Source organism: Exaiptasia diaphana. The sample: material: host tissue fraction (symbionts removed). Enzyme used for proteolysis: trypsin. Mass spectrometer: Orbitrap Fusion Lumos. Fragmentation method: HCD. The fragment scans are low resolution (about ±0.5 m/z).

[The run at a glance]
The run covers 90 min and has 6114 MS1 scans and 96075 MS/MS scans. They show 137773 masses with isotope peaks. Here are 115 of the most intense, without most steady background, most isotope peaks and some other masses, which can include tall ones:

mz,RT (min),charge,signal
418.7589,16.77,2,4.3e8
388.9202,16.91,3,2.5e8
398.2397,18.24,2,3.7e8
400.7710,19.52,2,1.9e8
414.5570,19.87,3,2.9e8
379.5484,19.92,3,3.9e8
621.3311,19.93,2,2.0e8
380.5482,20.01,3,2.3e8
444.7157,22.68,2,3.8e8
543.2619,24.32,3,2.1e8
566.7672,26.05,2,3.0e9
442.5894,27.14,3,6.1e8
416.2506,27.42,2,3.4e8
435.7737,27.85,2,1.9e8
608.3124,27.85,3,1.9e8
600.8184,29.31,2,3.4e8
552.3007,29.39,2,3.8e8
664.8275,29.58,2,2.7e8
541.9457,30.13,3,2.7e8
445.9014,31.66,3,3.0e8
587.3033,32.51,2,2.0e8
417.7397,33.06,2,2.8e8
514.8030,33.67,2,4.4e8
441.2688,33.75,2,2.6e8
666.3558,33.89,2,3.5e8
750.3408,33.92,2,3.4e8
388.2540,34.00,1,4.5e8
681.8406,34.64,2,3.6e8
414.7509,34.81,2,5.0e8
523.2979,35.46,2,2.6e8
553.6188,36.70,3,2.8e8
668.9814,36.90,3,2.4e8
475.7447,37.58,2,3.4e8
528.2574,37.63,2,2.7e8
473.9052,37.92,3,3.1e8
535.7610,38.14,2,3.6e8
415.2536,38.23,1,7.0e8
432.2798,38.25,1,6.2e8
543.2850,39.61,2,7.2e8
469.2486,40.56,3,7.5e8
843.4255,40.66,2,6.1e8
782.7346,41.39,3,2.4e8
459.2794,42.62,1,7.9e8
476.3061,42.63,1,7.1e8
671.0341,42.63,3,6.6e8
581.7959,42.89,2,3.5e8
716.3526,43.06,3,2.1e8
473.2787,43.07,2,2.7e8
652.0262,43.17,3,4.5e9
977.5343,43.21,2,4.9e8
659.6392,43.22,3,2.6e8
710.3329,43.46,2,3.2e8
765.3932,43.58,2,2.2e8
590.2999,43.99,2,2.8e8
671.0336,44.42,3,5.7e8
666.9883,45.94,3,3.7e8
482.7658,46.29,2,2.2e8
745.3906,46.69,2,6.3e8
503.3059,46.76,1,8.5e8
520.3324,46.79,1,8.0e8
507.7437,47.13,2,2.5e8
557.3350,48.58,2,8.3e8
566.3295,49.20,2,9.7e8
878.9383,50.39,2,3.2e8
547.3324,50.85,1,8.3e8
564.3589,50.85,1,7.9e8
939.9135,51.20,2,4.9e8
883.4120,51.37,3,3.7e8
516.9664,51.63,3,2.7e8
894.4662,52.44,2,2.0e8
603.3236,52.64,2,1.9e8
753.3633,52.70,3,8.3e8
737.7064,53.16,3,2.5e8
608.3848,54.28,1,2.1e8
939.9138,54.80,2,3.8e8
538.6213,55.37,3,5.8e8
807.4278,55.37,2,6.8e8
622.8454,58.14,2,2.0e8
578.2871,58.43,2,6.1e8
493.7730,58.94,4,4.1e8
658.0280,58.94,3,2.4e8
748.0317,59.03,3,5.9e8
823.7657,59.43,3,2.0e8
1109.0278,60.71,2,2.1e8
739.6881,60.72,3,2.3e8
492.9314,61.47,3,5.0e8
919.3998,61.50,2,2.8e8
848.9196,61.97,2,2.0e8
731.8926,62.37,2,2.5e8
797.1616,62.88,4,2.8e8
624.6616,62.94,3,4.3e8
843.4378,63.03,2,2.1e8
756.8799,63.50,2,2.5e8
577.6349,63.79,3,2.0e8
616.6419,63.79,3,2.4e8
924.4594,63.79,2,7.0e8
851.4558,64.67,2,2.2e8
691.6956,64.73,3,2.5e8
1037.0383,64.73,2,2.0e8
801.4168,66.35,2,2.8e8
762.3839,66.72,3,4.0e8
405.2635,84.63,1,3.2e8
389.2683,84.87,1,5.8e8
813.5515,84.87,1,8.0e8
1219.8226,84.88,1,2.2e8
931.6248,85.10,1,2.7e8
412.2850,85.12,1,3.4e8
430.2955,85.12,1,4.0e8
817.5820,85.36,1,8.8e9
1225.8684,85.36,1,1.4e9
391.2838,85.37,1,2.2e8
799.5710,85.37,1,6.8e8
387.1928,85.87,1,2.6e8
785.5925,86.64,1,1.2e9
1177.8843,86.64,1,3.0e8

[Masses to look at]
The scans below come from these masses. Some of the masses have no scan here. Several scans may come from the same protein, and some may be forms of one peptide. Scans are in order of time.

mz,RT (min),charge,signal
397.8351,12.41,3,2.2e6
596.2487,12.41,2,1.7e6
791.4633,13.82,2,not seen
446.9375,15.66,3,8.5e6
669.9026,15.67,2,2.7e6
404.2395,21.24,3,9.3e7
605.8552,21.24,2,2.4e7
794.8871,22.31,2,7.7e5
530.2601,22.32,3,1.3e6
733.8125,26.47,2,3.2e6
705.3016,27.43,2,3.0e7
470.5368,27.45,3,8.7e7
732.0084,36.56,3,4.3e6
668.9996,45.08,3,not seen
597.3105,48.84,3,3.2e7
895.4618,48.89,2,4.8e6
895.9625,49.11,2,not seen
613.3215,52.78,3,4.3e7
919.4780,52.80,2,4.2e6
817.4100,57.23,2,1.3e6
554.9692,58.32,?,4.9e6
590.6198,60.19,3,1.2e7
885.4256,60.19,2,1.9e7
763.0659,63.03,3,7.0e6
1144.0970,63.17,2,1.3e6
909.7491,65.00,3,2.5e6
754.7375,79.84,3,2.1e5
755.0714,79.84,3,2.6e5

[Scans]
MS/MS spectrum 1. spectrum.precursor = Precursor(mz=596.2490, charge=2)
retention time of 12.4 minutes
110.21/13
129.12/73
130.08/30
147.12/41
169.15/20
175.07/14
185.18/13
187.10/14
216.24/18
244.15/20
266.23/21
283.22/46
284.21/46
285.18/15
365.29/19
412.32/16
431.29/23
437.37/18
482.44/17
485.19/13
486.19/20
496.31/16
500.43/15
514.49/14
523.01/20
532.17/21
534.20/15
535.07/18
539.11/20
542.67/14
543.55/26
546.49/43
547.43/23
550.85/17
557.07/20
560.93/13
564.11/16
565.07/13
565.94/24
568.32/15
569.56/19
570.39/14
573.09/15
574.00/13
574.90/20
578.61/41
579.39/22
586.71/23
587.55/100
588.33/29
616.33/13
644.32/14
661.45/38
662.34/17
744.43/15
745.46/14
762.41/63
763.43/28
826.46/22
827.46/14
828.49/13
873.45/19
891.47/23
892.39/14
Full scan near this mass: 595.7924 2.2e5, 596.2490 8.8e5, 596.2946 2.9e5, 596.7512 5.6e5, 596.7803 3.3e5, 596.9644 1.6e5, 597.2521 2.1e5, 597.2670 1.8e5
Putative peptide: EGNETDDFHK
Certainty: confident, 99%
Other candidates: nothing close
What each peak is: 587.55 precursor-H2O^2 | 129.12 y1-H2O | 762.41 y6 | 283.22 b3-H2O | 546.49 y4 | 147.12 y1 | 661.45 y5 | 763.43 y6 13C | 891.47 y7 | 431.29 y3 | 266.23 y2-H2O | 169.15 b2-H2O | 873.45 y7-H2O | 662.34 y5 13C | 187.10 b2 | 892.39 y7 13C | 644.32 y5-NH3 | 110.21 immonium H

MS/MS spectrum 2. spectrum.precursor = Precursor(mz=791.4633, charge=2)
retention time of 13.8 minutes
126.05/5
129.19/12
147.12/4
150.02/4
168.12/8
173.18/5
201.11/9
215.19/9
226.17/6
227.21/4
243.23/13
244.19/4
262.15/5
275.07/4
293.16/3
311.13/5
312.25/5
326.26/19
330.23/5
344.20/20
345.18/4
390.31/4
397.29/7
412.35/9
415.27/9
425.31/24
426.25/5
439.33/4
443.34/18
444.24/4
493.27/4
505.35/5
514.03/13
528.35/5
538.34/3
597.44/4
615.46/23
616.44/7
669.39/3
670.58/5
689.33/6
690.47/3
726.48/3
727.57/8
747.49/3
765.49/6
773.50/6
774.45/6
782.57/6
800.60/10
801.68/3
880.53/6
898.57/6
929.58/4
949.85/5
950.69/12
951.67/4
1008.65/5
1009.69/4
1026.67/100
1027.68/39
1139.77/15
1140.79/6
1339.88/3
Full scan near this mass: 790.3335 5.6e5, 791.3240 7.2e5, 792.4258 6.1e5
Putative peptide: LETVIPEGKPKKDK
Certainty: confident, 99%
Other candidates: nothing close
What each peak is: 1026.67 y9 | 1027.68 y9 13C | 425.31 b4-H2O | 615.46 y5 | 344.20 b3 | 326.26 b3-H2O | 443.34 b4 | 1139.77 y10 | 243.23 b2 | 514.03 y9^2 | 950.69 b9-NH3 | 129.19 y1-H2O | 800.60 y7 | 415.27 a4 | 215.19 a2 | 616.44 y5 13C | 1140.79 y10 13C | 1008.65 y9-H2O | 528.35 a5 | 670.58 y12^2 | 262.15 y2 | 951.67 b9-NH3 13C | 390.31 y3 | 929.58 y8 | 444.24 b4 13C | 147.12 y1 | 597.44 y5-H2O | 538.34 b5-H2O | 1339.88 y12 | 801.68 y7 13C

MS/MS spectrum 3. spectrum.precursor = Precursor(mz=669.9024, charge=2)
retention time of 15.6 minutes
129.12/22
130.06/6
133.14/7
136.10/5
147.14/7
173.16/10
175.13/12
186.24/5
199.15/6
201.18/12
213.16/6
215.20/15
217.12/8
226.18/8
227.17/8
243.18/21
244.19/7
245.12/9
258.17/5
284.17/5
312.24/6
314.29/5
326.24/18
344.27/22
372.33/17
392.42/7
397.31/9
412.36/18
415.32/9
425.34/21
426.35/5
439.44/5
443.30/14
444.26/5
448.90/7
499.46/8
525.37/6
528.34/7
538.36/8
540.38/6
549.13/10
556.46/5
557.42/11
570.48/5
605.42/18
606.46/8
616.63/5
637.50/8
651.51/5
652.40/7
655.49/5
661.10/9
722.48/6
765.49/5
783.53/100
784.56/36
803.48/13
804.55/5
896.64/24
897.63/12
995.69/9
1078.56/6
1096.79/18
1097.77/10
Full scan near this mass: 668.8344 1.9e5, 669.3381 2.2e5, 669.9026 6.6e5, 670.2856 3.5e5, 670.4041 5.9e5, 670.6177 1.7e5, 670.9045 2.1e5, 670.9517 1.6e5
Compared with scan 2, this peptide measures about 243.12 Da lighter. The peaks in common include that scan's b2, b3, b4 and y1. Moved by the same mass, divided by the ion's charge: that scan's y5 to 372.33 (y3 here), y7 to 557.42 (y5 here), y9 to 783.53 (y7 here), y9^2 to 392.42 (y7^2 here), y10 to 896.64 (y8 here).
Putative peptide: LETVIPEGKPKK
Certainty: confident, 99%
Other candidates: nothing close
What each peak is: 783.53 y7 | 784.56 y7 13C | 896.64 y8 | 344.27 b3 | 129.12 y1-H2O | 243.18 b2 | 425.34 b4-H2O | 326.24 b3-H2O | 1096.79 y10 | 372.33 y3 | 215.20 a2 | 443.30 b4 | 897.63 y8 13C | 557.42 y5 | 549.13 y10^2 | 1097.77 y10 13C | 661.10 precursor-H2O^2 | 995.69 y9 | 415.32 a4 | 538.36 b5-H2O | 226.18 b2-NH3 | 147.14 y1 | 392.42 y7^2 | 448.90 y8^2 | 528.34 a5 | 540.38 y5-NH3 | 556.46 b5 | 426.35 b4-H2O 13C | 258.17 y2-NH3 | 444.26 b4 13C

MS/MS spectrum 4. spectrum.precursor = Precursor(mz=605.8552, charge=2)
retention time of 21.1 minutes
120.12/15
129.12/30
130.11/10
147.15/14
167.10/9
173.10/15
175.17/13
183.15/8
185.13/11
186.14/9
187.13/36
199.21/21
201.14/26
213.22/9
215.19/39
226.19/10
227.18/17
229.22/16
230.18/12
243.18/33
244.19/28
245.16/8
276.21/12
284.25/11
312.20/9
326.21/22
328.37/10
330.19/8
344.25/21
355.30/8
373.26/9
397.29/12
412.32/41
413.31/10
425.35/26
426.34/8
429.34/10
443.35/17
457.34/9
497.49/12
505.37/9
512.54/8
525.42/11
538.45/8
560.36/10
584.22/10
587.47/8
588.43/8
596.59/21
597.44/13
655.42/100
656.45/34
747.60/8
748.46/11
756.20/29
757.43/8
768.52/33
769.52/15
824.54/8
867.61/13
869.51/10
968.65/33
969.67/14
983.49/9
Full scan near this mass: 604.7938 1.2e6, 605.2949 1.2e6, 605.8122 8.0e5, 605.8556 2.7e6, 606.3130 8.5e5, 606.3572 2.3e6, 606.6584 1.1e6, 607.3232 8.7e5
Relative to scan 3, the neutral mass is about 128.09 Da lighter. Shared peaks include that scan's b2, b3, b4 and y1. Moved by the same mass, divided by the ion's charge: scan 3's y3 to 244.19 (y2 here), y5 to 429.34 (y4 here), y7 to 655.42 (y6 here), y7^2 to 328.37 (y6^2 here), y8 to 768.52 (y7 here).
Putative peptide: LETVIPEGKPK
Certainty: confident, 99%
Other candidates: nothing close
What each peak is: 655.42 y6 | 412.32 y4-NH3 | 215.19 a2 | 656.45 y6 13C | 968.65 y9 | 768.52 y7 | 243.18 b2 | 129.12 y1-H2O | 244.19 y2 | 425.35 b4-H2O or y8-H2O^2 | 326.21 b3-H2O | 344.25 b3 | 443.35 b4 | 227.18 y2-NH3 | 769.52 y7 13C | 147.15 y1 | 969.67 y9 13C | 867.61 y8 | 328.37 y6^2 | 226.19 y2-H2O or b2-NH3 | 413.31 y4-NH3 13C | 429.34 y4 | 538.45 b5-H2O | 355.30 y3-NH3

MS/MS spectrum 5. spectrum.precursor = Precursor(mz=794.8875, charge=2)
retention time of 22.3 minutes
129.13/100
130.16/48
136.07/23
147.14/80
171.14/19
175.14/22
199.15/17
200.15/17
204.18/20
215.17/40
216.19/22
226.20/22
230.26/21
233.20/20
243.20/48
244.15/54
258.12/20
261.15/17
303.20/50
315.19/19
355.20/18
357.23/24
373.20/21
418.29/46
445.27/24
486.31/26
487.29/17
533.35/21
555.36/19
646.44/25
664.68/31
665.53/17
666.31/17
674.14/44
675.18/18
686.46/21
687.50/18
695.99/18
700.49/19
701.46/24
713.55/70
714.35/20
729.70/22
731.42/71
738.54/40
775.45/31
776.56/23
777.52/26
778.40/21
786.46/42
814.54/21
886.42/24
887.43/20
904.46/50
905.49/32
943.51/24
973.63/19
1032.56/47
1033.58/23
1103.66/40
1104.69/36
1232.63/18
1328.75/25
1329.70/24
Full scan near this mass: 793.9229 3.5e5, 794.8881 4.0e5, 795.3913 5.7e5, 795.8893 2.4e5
Putative peptide: IENEAKEEIDDGVK
Certainty: confident, 99%
Other candidates: nothing close
What each peak is: 129.13 y1-H2O | 147.14 y1 | 904.46 y8 | 303.20 y3 | 243.20 b2 | 1032.56 y9 | 418.29 y4 | 674.14 y12^2 | 738.54 y13^2 | 215.17 a2 | 1103.66 y10 | 905.49 y8 13C | 775.45 y7 | 486.31 b4 | 646.44 y6 | 357.23 b3 | 886.42 y8-H2O | 943.51 b8 | 1033.58 y9 13C | 226.20 b2-NH3 | 533.35 y5 | 814.54 b7 | 1232.63 y11

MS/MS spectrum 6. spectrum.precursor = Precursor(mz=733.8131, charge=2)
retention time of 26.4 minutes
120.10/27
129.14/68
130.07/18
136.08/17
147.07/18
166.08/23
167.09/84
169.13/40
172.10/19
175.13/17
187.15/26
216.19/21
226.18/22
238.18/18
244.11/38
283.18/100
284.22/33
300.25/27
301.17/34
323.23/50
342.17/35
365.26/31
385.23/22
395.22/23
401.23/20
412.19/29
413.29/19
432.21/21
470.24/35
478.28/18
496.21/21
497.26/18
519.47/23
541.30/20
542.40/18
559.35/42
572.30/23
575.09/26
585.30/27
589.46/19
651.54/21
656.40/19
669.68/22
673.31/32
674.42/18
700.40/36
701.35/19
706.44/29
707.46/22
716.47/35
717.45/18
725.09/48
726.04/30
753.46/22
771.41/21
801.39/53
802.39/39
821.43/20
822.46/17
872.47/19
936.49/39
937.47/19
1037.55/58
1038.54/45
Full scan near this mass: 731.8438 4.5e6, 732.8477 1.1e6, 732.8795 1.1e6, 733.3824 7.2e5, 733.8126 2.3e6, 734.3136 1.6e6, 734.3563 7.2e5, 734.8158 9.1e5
Relative to scan 1, this peptide measures about 275.13 Da heavier. The peaks in common include scan 1's b2. Shifted by that mass: scan 1's y3 to 706.44 (y5 here), y4 to 821.43 (y6 here), y5 to 936.49 (y7 here), y6 to 1037.55 (y8 here).
Putative peptide: EGNETDDFH(+57.02)KAF
Certainty: likely, 75%
Other candidates: none of these (unlikely, 25%)
What each peak is: 283.18 b3-H2O | 1037.55 y8 | 725.09 precursor-H2O^2 | 1038.54 y8 13C | 559.35 y4 | 169.13 b2-H2O | 936.49 y7 | 301.17 b3 | 365.26 y3 | 412.19 b4-H2O | 706.44 y5 | 120.10 immonium F | 187.15 b2 | 519.47 y8^2 | 166.08 y1 | 821.43 y6 | 541.30 y4-H2O | 937.47 y7 13C

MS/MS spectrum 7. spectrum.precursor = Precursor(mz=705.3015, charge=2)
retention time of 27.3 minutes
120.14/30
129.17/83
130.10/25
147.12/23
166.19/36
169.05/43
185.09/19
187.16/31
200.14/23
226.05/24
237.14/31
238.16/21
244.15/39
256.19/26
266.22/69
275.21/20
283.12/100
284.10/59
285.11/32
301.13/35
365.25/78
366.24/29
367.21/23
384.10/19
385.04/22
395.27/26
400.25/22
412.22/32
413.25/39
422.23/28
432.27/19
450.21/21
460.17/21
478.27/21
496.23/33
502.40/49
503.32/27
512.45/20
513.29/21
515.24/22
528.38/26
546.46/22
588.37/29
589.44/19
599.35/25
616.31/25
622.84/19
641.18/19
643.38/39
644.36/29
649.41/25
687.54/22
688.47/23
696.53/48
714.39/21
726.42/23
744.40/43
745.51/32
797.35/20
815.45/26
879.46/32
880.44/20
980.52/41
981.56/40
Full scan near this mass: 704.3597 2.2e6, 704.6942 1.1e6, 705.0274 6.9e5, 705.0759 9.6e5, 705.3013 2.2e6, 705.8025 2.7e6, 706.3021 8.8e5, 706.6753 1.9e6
Compared with scan 1, the neutral mass is about 218.11 Da heavier. Recurring here: scan 1's b2. Moved by the same mass: scan 1's y1 to 365.25 (y3 here), y3 to 649.41 (y5 here), y5 to 879.46 (y7 here), y6 to 980.52 (y8 here).
Putative peptide: EGNETDDFHKAF
Certainty: confident, 99%
Other candidates: nothing close
What each peak is: 283.12 b3-H2O | 365.25 y3 | 502.40 y4 | 696.53 precursor-H2O^2 | 169.05 b2-H2O | 980.52 y8 | 413.25 b4-NH3 | 166.19 y1 | 301.13 b3 | 412.22 b4-H2O | 879.46 y7 | 237.14 y2 | 187.16 b2 | 120.14 immonium F | 649.41 y5 | 513.29 b5-H2O | 880.44 y7 13C | 622.84 b11^2

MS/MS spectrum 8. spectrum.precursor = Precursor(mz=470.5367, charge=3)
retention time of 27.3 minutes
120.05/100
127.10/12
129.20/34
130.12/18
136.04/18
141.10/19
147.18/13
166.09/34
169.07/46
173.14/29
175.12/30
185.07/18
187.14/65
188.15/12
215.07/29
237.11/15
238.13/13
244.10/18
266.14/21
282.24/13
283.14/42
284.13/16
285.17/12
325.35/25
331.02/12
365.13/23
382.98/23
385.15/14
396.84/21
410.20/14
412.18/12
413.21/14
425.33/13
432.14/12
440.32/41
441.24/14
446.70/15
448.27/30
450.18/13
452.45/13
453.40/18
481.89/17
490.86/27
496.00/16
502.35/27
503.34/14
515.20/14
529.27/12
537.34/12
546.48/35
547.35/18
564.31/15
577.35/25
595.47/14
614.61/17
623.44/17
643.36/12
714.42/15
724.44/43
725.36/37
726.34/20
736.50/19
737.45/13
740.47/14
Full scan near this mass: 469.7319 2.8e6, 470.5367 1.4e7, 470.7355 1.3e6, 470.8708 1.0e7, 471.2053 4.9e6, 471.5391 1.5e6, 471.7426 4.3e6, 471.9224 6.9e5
Same neutral mass as scan 7, at another charge and at about the same time. Recurring here: scan 7's b2, y1, y2, y3 and y4.
Putative peptide: EGNETDDFHKAF
Certainty: confident, 99%
Other candidates: nothing close
What each peak is: 120.05 immonium F | 187.14 b2 | 169.07 b2-H2O | 283.14 b3-H2O | 440.32 y7^2 | 166.09 y1 | 490.86 y8^2 | 502.35 y4 | 382.98 y6^2 | 365.13 y3 | 237.11 y2 | 413.21 b4-NH3 | 412.18 b4-H2O

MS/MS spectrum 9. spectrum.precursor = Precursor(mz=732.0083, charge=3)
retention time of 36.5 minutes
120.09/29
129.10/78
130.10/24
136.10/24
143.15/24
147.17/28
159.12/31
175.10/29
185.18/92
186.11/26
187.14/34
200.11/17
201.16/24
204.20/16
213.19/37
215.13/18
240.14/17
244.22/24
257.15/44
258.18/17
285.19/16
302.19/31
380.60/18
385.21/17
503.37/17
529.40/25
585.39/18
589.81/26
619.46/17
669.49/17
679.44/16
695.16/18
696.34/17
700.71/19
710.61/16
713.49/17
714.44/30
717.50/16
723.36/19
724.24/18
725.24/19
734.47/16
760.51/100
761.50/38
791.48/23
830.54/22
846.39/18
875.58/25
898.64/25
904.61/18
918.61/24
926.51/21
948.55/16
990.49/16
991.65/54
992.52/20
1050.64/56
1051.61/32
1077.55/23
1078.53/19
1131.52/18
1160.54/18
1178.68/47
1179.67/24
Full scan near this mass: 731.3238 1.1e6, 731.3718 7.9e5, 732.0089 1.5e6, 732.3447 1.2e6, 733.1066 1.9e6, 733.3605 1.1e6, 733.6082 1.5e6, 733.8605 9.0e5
Putative peptide: LVSVDVDQC(+57.02)TSDDPC(+57.02)SLKR
Certainty: confident, 99%
Other candidates: nothing close
What each peak is: 760.51 y6 | 185.18 a2 | 991.65 y17^2 | 1178.68 y10 | 761.50 y6 13C | 213.19 b2 | 175.10 y1 | 589.81 y10^2 | 898.64 y15^2 | 875.58 y7 | 1179.67 y10 13C | 1077.55 y9 | 791.48 y13^2 | 1078.53 y9 13C | 846.39 b15^2 | 585.39 a6 | 503.37 y4 | 990.49 y8

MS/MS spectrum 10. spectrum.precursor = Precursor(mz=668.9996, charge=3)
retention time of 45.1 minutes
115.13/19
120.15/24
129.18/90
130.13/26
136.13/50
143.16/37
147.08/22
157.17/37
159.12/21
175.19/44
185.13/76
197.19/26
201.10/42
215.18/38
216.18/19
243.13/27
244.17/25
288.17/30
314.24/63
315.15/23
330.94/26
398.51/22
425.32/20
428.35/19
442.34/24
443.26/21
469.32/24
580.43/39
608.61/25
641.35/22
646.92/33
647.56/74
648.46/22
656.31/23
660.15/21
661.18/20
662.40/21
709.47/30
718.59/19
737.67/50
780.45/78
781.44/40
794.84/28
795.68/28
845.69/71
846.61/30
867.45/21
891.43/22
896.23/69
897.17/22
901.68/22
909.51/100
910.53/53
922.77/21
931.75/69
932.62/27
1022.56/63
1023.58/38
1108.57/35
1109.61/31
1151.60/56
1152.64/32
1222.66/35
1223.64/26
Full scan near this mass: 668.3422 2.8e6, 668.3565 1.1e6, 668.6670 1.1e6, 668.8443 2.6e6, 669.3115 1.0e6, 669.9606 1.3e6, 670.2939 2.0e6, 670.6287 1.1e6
Putative peptide: AAATTDYYTRGDYIPGIR as its M+1 isotope
Certainty: confident, 99%
Other candidates: nothing close
What each peak is: 845.69 y14^2 | 896.23 y15^2 | 931.75 y16^2 | 136.13 immonium Y | 737.67 y12^2 | 175.19 y1 | 157.17 y1-H2O | 143.16 b2 | 288.17 y2 | 794.84 y13^2 | 442.34 y4 | 656.31 y11^2 | 425.32 y4-NH3 | 718.59 y6 | 115.13 a2

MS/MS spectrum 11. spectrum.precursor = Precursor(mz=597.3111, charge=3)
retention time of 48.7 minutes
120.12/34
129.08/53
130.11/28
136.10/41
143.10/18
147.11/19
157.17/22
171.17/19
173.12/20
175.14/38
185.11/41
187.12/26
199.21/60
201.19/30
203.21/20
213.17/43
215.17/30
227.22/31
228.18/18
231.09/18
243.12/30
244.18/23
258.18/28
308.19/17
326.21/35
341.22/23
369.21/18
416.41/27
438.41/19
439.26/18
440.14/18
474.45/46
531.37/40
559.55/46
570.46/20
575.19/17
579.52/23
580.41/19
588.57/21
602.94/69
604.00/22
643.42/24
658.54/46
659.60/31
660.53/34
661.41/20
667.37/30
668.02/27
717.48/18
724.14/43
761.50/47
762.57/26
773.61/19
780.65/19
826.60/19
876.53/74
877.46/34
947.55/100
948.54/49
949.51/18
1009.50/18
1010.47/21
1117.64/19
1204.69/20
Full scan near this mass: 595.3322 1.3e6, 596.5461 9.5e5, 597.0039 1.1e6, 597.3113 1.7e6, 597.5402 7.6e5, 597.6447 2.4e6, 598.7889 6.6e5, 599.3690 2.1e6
Putative peptide: ETLLESGLADTEDIKR
Certainty: confident, 99%
Other candidates: nothing close
What each peak is: 947.55 y8 | 876.53 y7 | 602.94 y11^2 | 948.54 y8 13C | 761.50 y6 | 474.45 y8^2 | 559.55 y10^2 | 724.14 y13^2 | 213.17 b2-H2O | 531.37 y4 | 175.14 y1 | 326.21 b3-H2O | 660.53 y5 | 877.46 y7 13C | 667.37 y12^2 | 416.41 y3 | 762.57 y6 13C | 643.42 y5-NH3 | 157.17 y1-H2O | 1204.69 y11 | 203.21 a2 | 780.65 y14^2 | 1117.64 y10 | 231.09 b2

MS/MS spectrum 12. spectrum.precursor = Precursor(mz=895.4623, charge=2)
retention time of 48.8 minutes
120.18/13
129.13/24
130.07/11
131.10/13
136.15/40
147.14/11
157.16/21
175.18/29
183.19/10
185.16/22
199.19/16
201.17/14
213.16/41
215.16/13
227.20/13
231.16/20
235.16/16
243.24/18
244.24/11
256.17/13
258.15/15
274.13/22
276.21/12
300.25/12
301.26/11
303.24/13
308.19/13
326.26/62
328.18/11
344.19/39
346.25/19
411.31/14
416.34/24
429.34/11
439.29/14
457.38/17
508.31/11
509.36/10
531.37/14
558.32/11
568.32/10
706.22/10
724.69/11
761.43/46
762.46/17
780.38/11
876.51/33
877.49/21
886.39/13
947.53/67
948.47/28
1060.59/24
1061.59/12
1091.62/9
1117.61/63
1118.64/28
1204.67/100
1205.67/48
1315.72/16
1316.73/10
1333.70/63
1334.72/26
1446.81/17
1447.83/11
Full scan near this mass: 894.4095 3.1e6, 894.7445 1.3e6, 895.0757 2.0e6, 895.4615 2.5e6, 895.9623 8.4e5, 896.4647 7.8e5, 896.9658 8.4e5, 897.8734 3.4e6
The same neutral mass as scan 11, at another charge and at about the same time. Recurring here: that scan's y3, y4, y6, y7, y8, y10, y11 and y14^2.
Putative peptide: ETLLESGLADTEDIKR
Certainty: confident, 99%
Other candidates: nothing close
What each peak is: 1204.67 y11 | 947.53 y8 | 1117.61 y10 | 1333.70 y12 | 326.26 b3-H2O | 1205.67 y11 13C | 761.43 y6 | 213.16 b2-H2O | 344.19 b3 | 876.51 y7 | 175.18 y1 | 1118.64 y10 13C | 948.47 y8 13C | 1334.72 y12 13C | 416.34 y3 | 1060.59 y9 | 157.16 y1-H2O | 877.49 y7 13C | 231.16 b2 | 762.46 y6 13C | 457.38 b4 | 1446.81 y13 | 1315.72 y12-H2O | 439.29 b4-H2O | 531.37 y4 | 886.39 precursor-H2O^2 | 303.24 y2 | 1061.59 y9 13C | 1447.83 y13 13C | 558.32 a5 | 429.34 a4 | 780.38 y14^2 | 568.32 b5-H2O | 1316.73 y12-H2O 13C

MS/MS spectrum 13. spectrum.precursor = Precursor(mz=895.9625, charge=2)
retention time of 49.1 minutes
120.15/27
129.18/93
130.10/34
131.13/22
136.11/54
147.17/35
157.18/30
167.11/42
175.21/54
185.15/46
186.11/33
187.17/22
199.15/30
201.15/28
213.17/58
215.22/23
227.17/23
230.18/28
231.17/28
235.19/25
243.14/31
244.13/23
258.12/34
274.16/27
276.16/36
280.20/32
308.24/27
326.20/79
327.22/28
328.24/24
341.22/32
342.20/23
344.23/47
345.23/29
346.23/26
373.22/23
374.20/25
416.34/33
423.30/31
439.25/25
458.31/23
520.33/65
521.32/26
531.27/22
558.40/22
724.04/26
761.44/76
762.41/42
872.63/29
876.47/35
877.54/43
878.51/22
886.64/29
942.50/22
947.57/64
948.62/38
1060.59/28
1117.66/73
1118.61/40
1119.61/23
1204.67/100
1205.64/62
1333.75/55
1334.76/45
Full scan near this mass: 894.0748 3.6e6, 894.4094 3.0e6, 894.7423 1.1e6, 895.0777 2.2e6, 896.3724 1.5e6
Putative peptide: ETLLESGLADTEDIKR as its M+1 isotope
Certainty: confident, 99%
Other candidates: nothing close
What each peak is: 1204.67 y11 | 326.20 b3-H2O | 761.44 y6 | 1117.66 y10 | 947.57 y8 | 1205.64 y11 13C | 213.17 b2-H2O | 1333.75 y12 | 175.21 y1 | 344.23 b3 | 1334.76 y12 13C | 762.41 y6 13C | 1118.61 y10 13C | 948.62 y8 13C | 876.47 y7 | 416.34 y3 | 157.18 y1-H2O | 886.64 precursor-H2O^2 | 231.17 b2 | 1060.59 y9 | 724.04 y13^2 | 439.25 b4-H2O | 558.40 a5 | 531.27 y4 or y9^2

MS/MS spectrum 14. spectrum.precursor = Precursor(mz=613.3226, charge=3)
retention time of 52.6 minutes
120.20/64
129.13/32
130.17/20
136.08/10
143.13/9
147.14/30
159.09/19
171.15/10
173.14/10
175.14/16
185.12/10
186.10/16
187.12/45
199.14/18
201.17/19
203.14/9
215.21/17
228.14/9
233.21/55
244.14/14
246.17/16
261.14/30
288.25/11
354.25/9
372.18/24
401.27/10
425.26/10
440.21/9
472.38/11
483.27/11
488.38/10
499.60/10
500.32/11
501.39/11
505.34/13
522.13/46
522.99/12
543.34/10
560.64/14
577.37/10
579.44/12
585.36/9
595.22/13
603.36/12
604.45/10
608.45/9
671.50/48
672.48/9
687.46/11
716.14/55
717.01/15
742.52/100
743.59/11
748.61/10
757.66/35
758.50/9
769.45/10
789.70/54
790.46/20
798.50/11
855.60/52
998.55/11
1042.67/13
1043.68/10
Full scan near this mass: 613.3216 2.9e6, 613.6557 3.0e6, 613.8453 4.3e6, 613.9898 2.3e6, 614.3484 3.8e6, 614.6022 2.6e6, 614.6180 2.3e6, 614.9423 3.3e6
Putative peptide: FLM(+15.99)GSEDPFRPISVVK
Certainty: confident, 99%
Other candidates: nothing close
What each peak is: 120.20 immonium F | 233.21 a2 | 716.14 y13^2 | 789.70 y14^2 | 522.13 y9^2 | 129.13 y1-H2O | 261.14 b2 | 147.14 y1 | 246.17 y2 | 1042.67 y9 | 579.44 y10^2 | 687.46 y12^2 | 798.50 y7 | 173.14 y3^2 | 1043.68 y9 13C | 228.14 y2-H2O

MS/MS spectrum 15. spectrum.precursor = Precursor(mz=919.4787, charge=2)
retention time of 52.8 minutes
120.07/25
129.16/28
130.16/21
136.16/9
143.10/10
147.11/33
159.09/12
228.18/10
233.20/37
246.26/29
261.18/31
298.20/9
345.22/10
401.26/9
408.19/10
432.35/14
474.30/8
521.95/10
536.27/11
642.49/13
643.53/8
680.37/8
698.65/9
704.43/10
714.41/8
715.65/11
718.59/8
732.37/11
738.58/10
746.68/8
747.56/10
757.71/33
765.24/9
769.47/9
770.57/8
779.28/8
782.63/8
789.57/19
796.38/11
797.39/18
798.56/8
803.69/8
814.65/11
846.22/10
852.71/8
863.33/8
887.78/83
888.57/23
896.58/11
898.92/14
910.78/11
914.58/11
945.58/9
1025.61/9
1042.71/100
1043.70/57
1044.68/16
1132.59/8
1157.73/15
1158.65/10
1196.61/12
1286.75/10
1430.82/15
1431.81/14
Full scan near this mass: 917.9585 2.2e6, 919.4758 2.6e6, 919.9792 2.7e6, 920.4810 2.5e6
Same neutral mass as scan 14, at another charge and at about the same time. Recurring here: scan 14's b2, y1, y2, y7, y9, y9^2 and y14^2.
Putative peptide: FLM(+15.99)GSEDPFRPISVVK
Certainty: confident, 99%
Other candidates: nothing close
What each peak is: 1042.71 y9 | 1043.70 y9 13C | 233.20 a2 | 147.11 y1 | 261.18 b2 | 246.26 y2 | 129.16 y1-H2O | 789.57 y14^2 | 1430.82 y13 | 1157.73 y10 | 432.35 y4 | 1431.81 y13 13C | 642.49 y6 | 1196.61 b10 | 796.38 b7 | 910.78 precursor-H2O^2 | 846.22 y15^2 | 1158.65 y10 13C | 408.19 b3 | 747.56 b13^2 | 521.95 y9^2 | 228.18 y2-H2O | 1286.75 y11 | 345.22 y3 | 945.58 y8 | 798.56 y7 | 779.28 b7-NH3

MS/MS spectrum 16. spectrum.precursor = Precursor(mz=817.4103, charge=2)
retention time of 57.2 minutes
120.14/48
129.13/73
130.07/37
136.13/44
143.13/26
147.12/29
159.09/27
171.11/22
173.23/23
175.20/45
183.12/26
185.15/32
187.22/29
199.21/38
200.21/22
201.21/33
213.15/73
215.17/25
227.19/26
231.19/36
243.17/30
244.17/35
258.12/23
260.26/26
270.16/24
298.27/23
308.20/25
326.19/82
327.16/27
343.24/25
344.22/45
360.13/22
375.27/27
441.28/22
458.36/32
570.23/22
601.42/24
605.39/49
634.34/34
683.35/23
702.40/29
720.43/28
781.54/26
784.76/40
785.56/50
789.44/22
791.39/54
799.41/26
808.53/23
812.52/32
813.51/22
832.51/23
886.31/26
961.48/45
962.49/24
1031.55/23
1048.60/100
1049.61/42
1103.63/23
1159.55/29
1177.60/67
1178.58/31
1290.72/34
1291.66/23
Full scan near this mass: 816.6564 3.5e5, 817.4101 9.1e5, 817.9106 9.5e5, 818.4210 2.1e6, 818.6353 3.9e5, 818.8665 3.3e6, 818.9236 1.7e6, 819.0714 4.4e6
Compared with scan 12, this peptide measures about 156.10 Da lighter. Recurring here: scan 12's b2 and b3. Moved by the same mass: that scan's y2 to 147.12 (y1 here), y3 to 260.26 (y2 here), y4 to 375.27 (y3 here), y6 to 605.39 (y5 here), y7 to 720.43 (y6 here).
Putative peptide: ETLLESGLADTEDIK
Certainty: confident, 99%
Other candidates: nothing close
What each peak is: 1048.60 y10 | 326.19 b3-H2O | 129.13 y1-H2O | 213.15 b2-H2O | 1177.60 y11 | 791.39 y7 | 605.39 y5 | 344.22 b3 | 961.48 y9 | 1049.61 y10 13C | 231.19 b2 | 1290.72 y12 | 1178.58 y11 13C | 243.17 y2-NH3 | 147.12 y1 | 1159.55 y11-H2O | 720.43 y6 | 375.27 y3 | 260.26 y2 | 962.49 y9 13C | 808.53 precursor-H2O^2 | 1291.66 y12 13C | 1031.55 y10-NH3

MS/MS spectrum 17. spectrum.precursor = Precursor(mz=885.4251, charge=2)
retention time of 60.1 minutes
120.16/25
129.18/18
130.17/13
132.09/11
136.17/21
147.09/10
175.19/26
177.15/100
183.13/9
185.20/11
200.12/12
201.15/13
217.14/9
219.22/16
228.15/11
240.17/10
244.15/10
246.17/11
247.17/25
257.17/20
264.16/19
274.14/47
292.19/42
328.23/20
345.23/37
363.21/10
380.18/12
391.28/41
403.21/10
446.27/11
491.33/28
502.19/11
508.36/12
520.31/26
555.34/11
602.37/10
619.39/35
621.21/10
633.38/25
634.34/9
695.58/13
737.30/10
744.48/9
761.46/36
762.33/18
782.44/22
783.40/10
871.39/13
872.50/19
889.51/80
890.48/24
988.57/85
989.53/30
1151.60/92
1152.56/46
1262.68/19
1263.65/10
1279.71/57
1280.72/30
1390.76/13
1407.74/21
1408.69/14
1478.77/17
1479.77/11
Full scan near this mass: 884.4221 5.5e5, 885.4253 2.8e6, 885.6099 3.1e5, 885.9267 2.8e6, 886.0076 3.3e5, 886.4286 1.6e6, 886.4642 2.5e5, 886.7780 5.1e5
Putative peptide: (+57.02)-FSAQQYVQQLESER
Certainty: likely, 70%
Other candidates: none of these (unlikely, 30%)
What each peak is: 177.15 a1 | 1151.60 y9 | 988.57 y8 | 889.51 y7 | 1279.71 y10 | 274.14 b2-H2O | 1152.56 y9 13C | 292.19 b2 | 391.28 y3 | 345.23 b3-H2O | 761.46 y6 | 619.39 b5 | 989.53 y8 13C | 1280.72 y10 13C | 491.33 b4 | 175.19 y1 | 520.31 y4 | 633.38 y5 | 120.16 immonium F | 890.48 y7 13C | 782.44 b6 | 136.17 immonium Y | 1407.74 y11 | 1262.68 y10-NH3 | 264.16 a2 | 872.50 y7-NH3 | 762.33 y6 13C | 1478.77 y12 | 1408.69 y11 13C | 695.58 y11-H2O^2 | 1390.76 y11-NH3 | 1479.77 y12 13C | 1263.65 y10-NH3 13C | 783.40 b6 13C | 602.37 b5-NH3 | 363.21 b3 | 744.48 y6-NH3 | 634.34 y5 13C

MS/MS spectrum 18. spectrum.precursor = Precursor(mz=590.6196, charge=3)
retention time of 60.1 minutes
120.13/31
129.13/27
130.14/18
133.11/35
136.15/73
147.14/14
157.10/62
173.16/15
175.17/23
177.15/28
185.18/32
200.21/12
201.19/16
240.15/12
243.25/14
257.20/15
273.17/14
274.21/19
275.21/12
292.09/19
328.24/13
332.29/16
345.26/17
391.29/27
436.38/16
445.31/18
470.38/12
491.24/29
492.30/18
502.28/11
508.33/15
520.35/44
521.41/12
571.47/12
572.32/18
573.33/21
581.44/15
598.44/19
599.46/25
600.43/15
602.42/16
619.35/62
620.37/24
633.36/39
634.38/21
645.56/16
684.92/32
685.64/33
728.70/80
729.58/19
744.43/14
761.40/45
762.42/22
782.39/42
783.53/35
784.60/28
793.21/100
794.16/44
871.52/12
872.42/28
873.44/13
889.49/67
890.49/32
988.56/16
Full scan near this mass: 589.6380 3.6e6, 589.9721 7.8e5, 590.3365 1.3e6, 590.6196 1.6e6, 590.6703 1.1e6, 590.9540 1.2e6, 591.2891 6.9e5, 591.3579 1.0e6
Putative peptide: (+57.02)-FSAQQYVQQLESER
Certainty: likely, 80%
Other candidates: none of these (unlikely, 20%)
What each peak is: 136.15 immonium Y | 889.49 y7 | 157.10 y1-H2O | 619.35 b5 | 761.40 y6 | 520.35 y4 | 782.39 b6 | 633.36 y5 | 890.49 y7 13C | 120.13 immonium F | 491.24 b4 | 872.42 y7-NH3 | 177.15 a1 | 391.29 y3 | 620.37 b5 13C | 175.17 y1 | 762.42 y6 13C | 634.38 y5 13C | 274.21 b2-H2O | 292.09 b2 | 445.31 y7^2 | 345.26 b3-H2O | 436.38 y7-H2O^2 | 988.56 y8 | 744.43 y6-NH3 | 873.44 y7-NH3 13C | 871.52 y7-H2O | 521.41 y4 13C | 502.28 y4-H2O

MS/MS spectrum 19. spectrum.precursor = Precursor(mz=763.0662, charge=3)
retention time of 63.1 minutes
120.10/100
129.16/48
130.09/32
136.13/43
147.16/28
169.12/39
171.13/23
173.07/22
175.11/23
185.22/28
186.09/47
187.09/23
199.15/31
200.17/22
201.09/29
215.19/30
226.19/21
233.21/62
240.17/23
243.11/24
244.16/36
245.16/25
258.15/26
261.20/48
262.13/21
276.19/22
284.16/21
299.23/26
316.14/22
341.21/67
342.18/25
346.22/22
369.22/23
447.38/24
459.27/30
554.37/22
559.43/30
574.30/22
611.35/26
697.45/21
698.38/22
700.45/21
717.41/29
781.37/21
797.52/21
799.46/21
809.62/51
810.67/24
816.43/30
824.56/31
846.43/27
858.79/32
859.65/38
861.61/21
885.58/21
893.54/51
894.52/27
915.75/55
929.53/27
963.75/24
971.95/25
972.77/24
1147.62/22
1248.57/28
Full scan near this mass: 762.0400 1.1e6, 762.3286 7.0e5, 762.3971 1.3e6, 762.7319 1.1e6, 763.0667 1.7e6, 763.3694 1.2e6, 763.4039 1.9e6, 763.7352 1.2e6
Putative peptide: ELITPSGYAYGELPVGDAIPPK
Certainty: probable, 90%
Other candidates: nothing close
What each peak is: 341.21 y3 | 915.75 y18^2 | 893.54 y9 | 129.16 y1-H2O | 136.13 immonium Y | 244.16 y2 | 559.43 y11-H2O^2 | 215.19 a2 | 147.16 y1 | 894.52 y9 13C | 243.11 b2 | 447.38 y9^2 | 171.13 y3^2 | 698.38 b7 | 554.37 b5 | 226.19 y2-H2O | 697.45 y7 | 861.61 b8

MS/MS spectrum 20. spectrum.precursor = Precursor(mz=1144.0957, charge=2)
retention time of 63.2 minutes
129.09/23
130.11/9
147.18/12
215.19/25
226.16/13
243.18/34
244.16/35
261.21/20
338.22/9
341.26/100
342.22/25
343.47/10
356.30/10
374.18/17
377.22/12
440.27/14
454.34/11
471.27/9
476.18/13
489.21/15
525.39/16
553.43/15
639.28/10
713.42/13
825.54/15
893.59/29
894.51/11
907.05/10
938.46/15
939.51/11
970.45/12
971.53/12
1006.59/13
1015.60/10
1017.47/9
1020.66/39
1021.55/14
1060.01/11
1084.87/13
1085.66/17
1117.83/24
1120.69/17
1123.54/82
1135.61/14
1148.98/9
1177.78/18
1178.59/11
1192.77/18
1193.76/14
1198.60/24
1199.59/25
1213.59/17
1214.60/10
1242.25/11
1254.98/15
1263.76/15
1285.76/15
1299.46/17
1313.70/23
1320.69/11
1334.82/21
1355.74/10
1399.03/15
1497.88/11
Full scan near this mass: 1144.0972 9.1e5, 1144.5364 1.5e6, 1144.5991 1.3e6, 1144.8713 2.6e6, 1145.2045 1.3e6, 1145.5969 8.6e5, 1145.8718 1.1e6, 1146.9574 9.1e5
Same neutral mass as scan 19, in a different charge state and at about the same time. The peaks in common include scan 19's b2, y1, y2, y3 and y9.
Putative peptide: ELITPSGYAYGELPVGDAIPPK
Certainty: confident, 99%
Other candidates: nothing close
What each peak is: 341.26 y3 | 244.16 y2 | 243.18 b2 | 893.59 y9 | 215.19 a2 | 129.09 y1-H2O | 1192.77 y12 | 525.39 y5 | 1193.76 y12 13C | 226.16 y2-H2O | 1006.59 y10 | 147.18 y1 | 894.51 y9 13C | 454.34 y4 | 356.30 b3 | 1355.74 y13 | 338.22 b3-H2O

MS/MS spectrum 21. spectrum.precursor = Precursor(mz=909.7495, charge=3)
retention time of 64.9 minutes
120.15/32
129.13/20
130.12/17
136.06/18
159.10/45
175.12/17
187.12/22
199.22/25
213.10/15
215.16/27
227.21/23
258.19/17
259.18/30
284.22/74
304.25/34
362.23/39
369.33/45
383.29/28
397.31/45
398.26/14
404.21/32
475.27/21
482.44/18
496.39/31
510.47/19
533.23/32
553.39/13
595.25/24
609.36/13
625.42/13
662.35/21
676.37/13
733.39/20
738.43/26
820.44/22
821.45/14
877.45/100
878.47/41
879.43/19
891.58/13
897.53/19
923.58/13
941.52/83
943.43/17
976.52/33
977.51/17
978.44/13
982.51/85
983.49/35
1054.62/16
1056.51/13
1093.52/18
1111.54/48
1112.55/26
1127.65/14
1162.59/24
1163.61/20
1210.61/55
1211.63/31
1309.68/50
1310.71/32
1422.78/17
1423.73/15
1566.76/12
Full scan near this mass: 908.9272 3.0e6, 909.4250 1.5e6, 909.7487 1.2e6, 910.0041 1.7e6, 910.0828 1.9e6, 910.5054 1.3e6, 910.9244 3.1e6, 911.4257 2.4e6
Putative peptide: DVFILSTDDHC(+57.02)YVWVGSGASVDER
Certainty: confident, 99%
Other candidates: nothing close
What each peak is: 877.45 y9 | 159.10 immonium W | 878.47 y9 13C | 362.23 b3 | 304.25 y2 | 976.52 y10 | 120.15 immonium F | 215.16 b2 | 1162.59 y11 | 820.44 y8 | 187.12 a2 | 475.27 b4 | 733.39 y7 | 1163.61 y11 13C | 136.06 immonium Y | 175.12 y1 | 977.51 y10 13C | 821.45 y8 13C | 891.58 b8 | 676.37 y6 | 1566.76 y14-H2O

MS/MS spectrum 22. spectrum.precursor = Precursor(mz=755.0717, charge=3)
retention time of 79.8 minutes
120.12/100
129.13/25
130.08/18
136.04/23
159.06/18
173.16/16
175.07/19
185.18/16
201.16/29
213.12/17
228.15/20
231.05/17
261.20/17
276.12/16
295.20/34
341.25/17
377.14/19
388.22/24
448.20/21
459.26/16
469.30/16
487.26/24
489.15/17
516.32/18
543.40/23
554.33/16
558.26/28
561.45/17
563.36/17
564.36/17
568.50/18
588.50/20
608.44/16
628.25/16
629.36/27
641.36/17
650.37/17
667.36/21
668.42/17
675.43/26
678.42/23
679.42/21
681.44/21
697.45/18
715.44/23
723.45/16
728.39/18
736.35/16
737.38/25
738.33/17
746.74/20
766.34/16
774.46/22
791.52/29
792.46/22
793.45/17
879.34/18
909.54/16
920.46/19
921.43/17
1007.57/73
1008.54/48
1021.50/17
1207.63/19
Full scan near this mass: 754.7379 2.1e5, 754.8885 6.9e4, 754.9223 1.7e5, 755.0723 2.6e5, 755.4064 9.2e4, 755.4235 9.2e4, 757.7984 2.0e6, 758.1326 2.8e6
Putative peptide: EKEIQSIVQSISELNEIFR as its M+1 isotope
Certainty: confident, 99%
Other candidates: nothing close
What each peak is: 120.12 immonium F | 1007.57 y8 | 1008.54 y8 13C | 791.52 y6 | 678.42 y5 | 715.44 b6 | 774.46 y13^2 or y6-NH3 | 920.46 y7 | 175.07 y1 | 1207.63 y10 | 697.45 b6-H2O | 564.36 y4 | 909.54 b8-H2O | 736.35 b13^2 | 628.25 b5 or b11^2

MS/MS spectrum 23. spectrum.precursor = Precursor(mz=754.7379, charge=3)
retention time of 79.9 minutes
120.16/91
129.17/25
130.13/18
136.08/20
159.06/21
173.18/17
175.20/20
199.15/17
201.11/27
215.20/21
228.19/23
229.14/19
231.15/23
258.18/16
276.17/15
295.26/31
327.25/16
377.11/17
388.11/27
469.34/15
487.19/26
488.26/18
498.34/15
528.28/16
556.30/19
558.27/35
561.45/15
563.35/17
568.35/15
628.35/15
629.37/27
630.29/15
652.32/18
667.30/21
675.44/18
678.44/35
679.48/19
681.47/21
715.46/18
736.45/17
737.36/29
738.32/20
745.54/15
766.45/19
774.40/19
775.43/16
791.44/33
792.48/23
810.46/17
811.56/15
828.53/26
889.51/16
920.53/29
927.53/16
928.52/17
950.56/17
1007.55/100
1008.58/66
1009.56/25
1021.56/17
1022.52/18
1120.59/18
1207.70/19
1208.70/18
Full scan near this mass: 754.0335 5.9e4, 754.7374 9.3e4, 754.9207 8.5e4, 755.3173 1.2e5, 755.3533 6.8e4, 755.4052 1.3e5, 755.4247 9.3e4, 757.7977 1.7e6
Putative peptide: EKEIQSIVQSISELNEIFR
Certainty: confident, 99%
Other candidates: nothing close
What each peak is: 1007.55 y8 | 120.16 immonium F | 1008.58 y8 13C | 678.44 y5 | 791.44 y6 | 920.53 y7 | 828.53 b7 | 175.20 y1 | 679.48 y5 13C | 774.40 y13^2 or y6-NH3 | 1207.70 y10 | 1120.59 y9 | 715.46 b6 | 1208.70 y10 13C | 736.45 b13^2 | 810.46 b7-H2O | 927.53 b8 | 528.28 b9^2 | 258.18 b2 | 628.35 b5 or b11^2

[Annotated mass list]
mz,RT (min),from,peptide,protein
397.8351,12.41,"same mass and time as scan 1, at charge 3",EGNETDDFHK,Gelsolin-like domain-containing protein (A0A913XQD5)
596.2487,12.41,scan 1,EGNETDDFHK,Gelsolin-like domain-containing protein (A0A913XQD5)
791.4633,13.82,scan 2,LETVIPEGKPKKDK,Gelsolin-like domain-containing protein (A0A913XQD5)
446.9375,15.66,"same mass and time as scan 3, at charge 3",LETVIPEGKPKK,Gelsolin-like domain-containing protein (A0A913XQD5)
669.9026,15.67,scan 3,LETVIPEGKPKK,Gelsolin-like domain-containing protein (A0A913XQD5)
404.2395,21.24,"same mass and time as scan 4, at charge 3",LETVIPEGKPK,Gelsolin-like domain-containing protein (A0A913XQD5)
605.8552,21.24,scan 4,LETVIPEGKPK,Gelsolin-like domain-containing protein (A0A913XQD5)
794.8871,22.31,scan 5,IENEAKEEIDDGVK,Pyruvate dehydrogenase E1 component subunit alpha (A0A913XX10)
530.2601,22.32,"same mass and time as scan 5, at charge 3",IENEAKEEIDDGVK,Pyruvate dehydrogenase E1 component subunit alpha (A0A913XX10)
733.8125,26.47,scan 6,EGNETDDFH(+57.02)KAF (uncertain),"Gelsolin-like domain-containing protein (A0A913XQD5), if the peptide is right"
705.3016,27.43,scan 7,EGNETDDFHKAF,Gelsolin-like domain-containing protein (A0A913XQD5)
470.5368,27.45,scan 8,EGNETDDFHKAF,Gelsolin-like domain-containing protein (A0A913XQD5)
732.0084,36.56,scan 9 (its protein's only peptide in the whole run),LVSVDVDQC(+57.02)TSDDPC(+57.02)SLKR,MD-2-related lipid-recognition domain-containing protein (A0A913XQG8) (rests on one peptide)
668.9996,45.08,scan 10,AAATTDYYTRGDYIPGIR as its M+1 isotope,Pyruvate dehydrogenase E1 component subunit alpha (A0A913XX10)
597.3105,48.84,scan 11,ETLLESGLADTEDIKR,Pyruvate dehydrogenase E1 component subunit alpha (A0A913XX10)
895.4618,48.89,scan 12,ETLLESGLADTEDIKR,Pyruvate dehydrogenase E1 component subunit alpha (A0A913XX10)
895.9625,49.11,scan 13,ETLLESGLADTEDIKR as its M+1 isotope,Pyruvate dehydrogenase E1 component subunit alpha (A0A913XX10)
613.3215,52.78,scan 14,FLM(+15.99)GSEDPFRPISVVK,Gelsolin-like domain-containing protein (A0A913XQD5)
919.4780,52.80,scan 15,FLM(+15.99)GSEDPFRPISVVK,Gelsolin-like domain-containing protein (A0A913XQD5)
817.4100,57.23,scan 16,ETLLESGLADTEDIK,Pyruvate dehydrogenase E1 component subunit alpha (A0A913XX10)
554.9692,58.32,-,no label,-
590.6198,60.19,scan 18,(+57.02)-FSAQQYVQQLESER (uncertain),"Gelsolin-like domain-containing protein (A0A913XQD5), if the peptide is right"
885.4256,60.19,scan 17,(+57.02)-FSAQQYVQQLESER (uncertain),"Gelsolin-like domain-containing protein (A0A913XQD5), if the peptide is right"
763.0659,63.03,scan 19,ELITPSGYAYGELPVGDAIPPK,peptidylprolyl isomerase (A0A913WZE8)
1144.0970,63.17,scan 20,ELITPSGYAYGELPVGDAIPPK,peptidylprolyl isomerase (A0A913WZE8)
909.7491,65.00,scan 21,DVFILSTDDHC(+57.02)YVWVGSGASVDER,Gelsolin-like domain-containing protein (A0A913XQD5)
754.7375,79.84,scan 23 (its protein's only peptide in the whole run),EKEIQSIVQSISELNEIFR,Syntaxin-16 (A0A913YEF0) (rests on one peptide)
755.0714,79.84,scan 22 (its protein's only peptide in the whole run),EKEIQSIVQSISELNEIFR as its M+1 isotope,Syntaxin-16 (A0A913YEF0) (rests on one peptide)

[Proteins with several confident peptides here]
- Scans 1, 2, 3, 4, 7, 8, 14, 15 and 21: 7 peptides of Gelsolin-like domain-containing protein (A0A913XQD5). These scans cover residues 276-289, 332-355 and 365-392 of its 392 residues. Scans 6, 17 and 18 may belong here too.
- Scans 5, 10, 11, 12, 13 and 16: 4 peptides of Pyruvate dehydrogenase E1 component subunit alpha (A0A913XX10). These scans cover residues 238-255 and 324-353 of its 393 residues.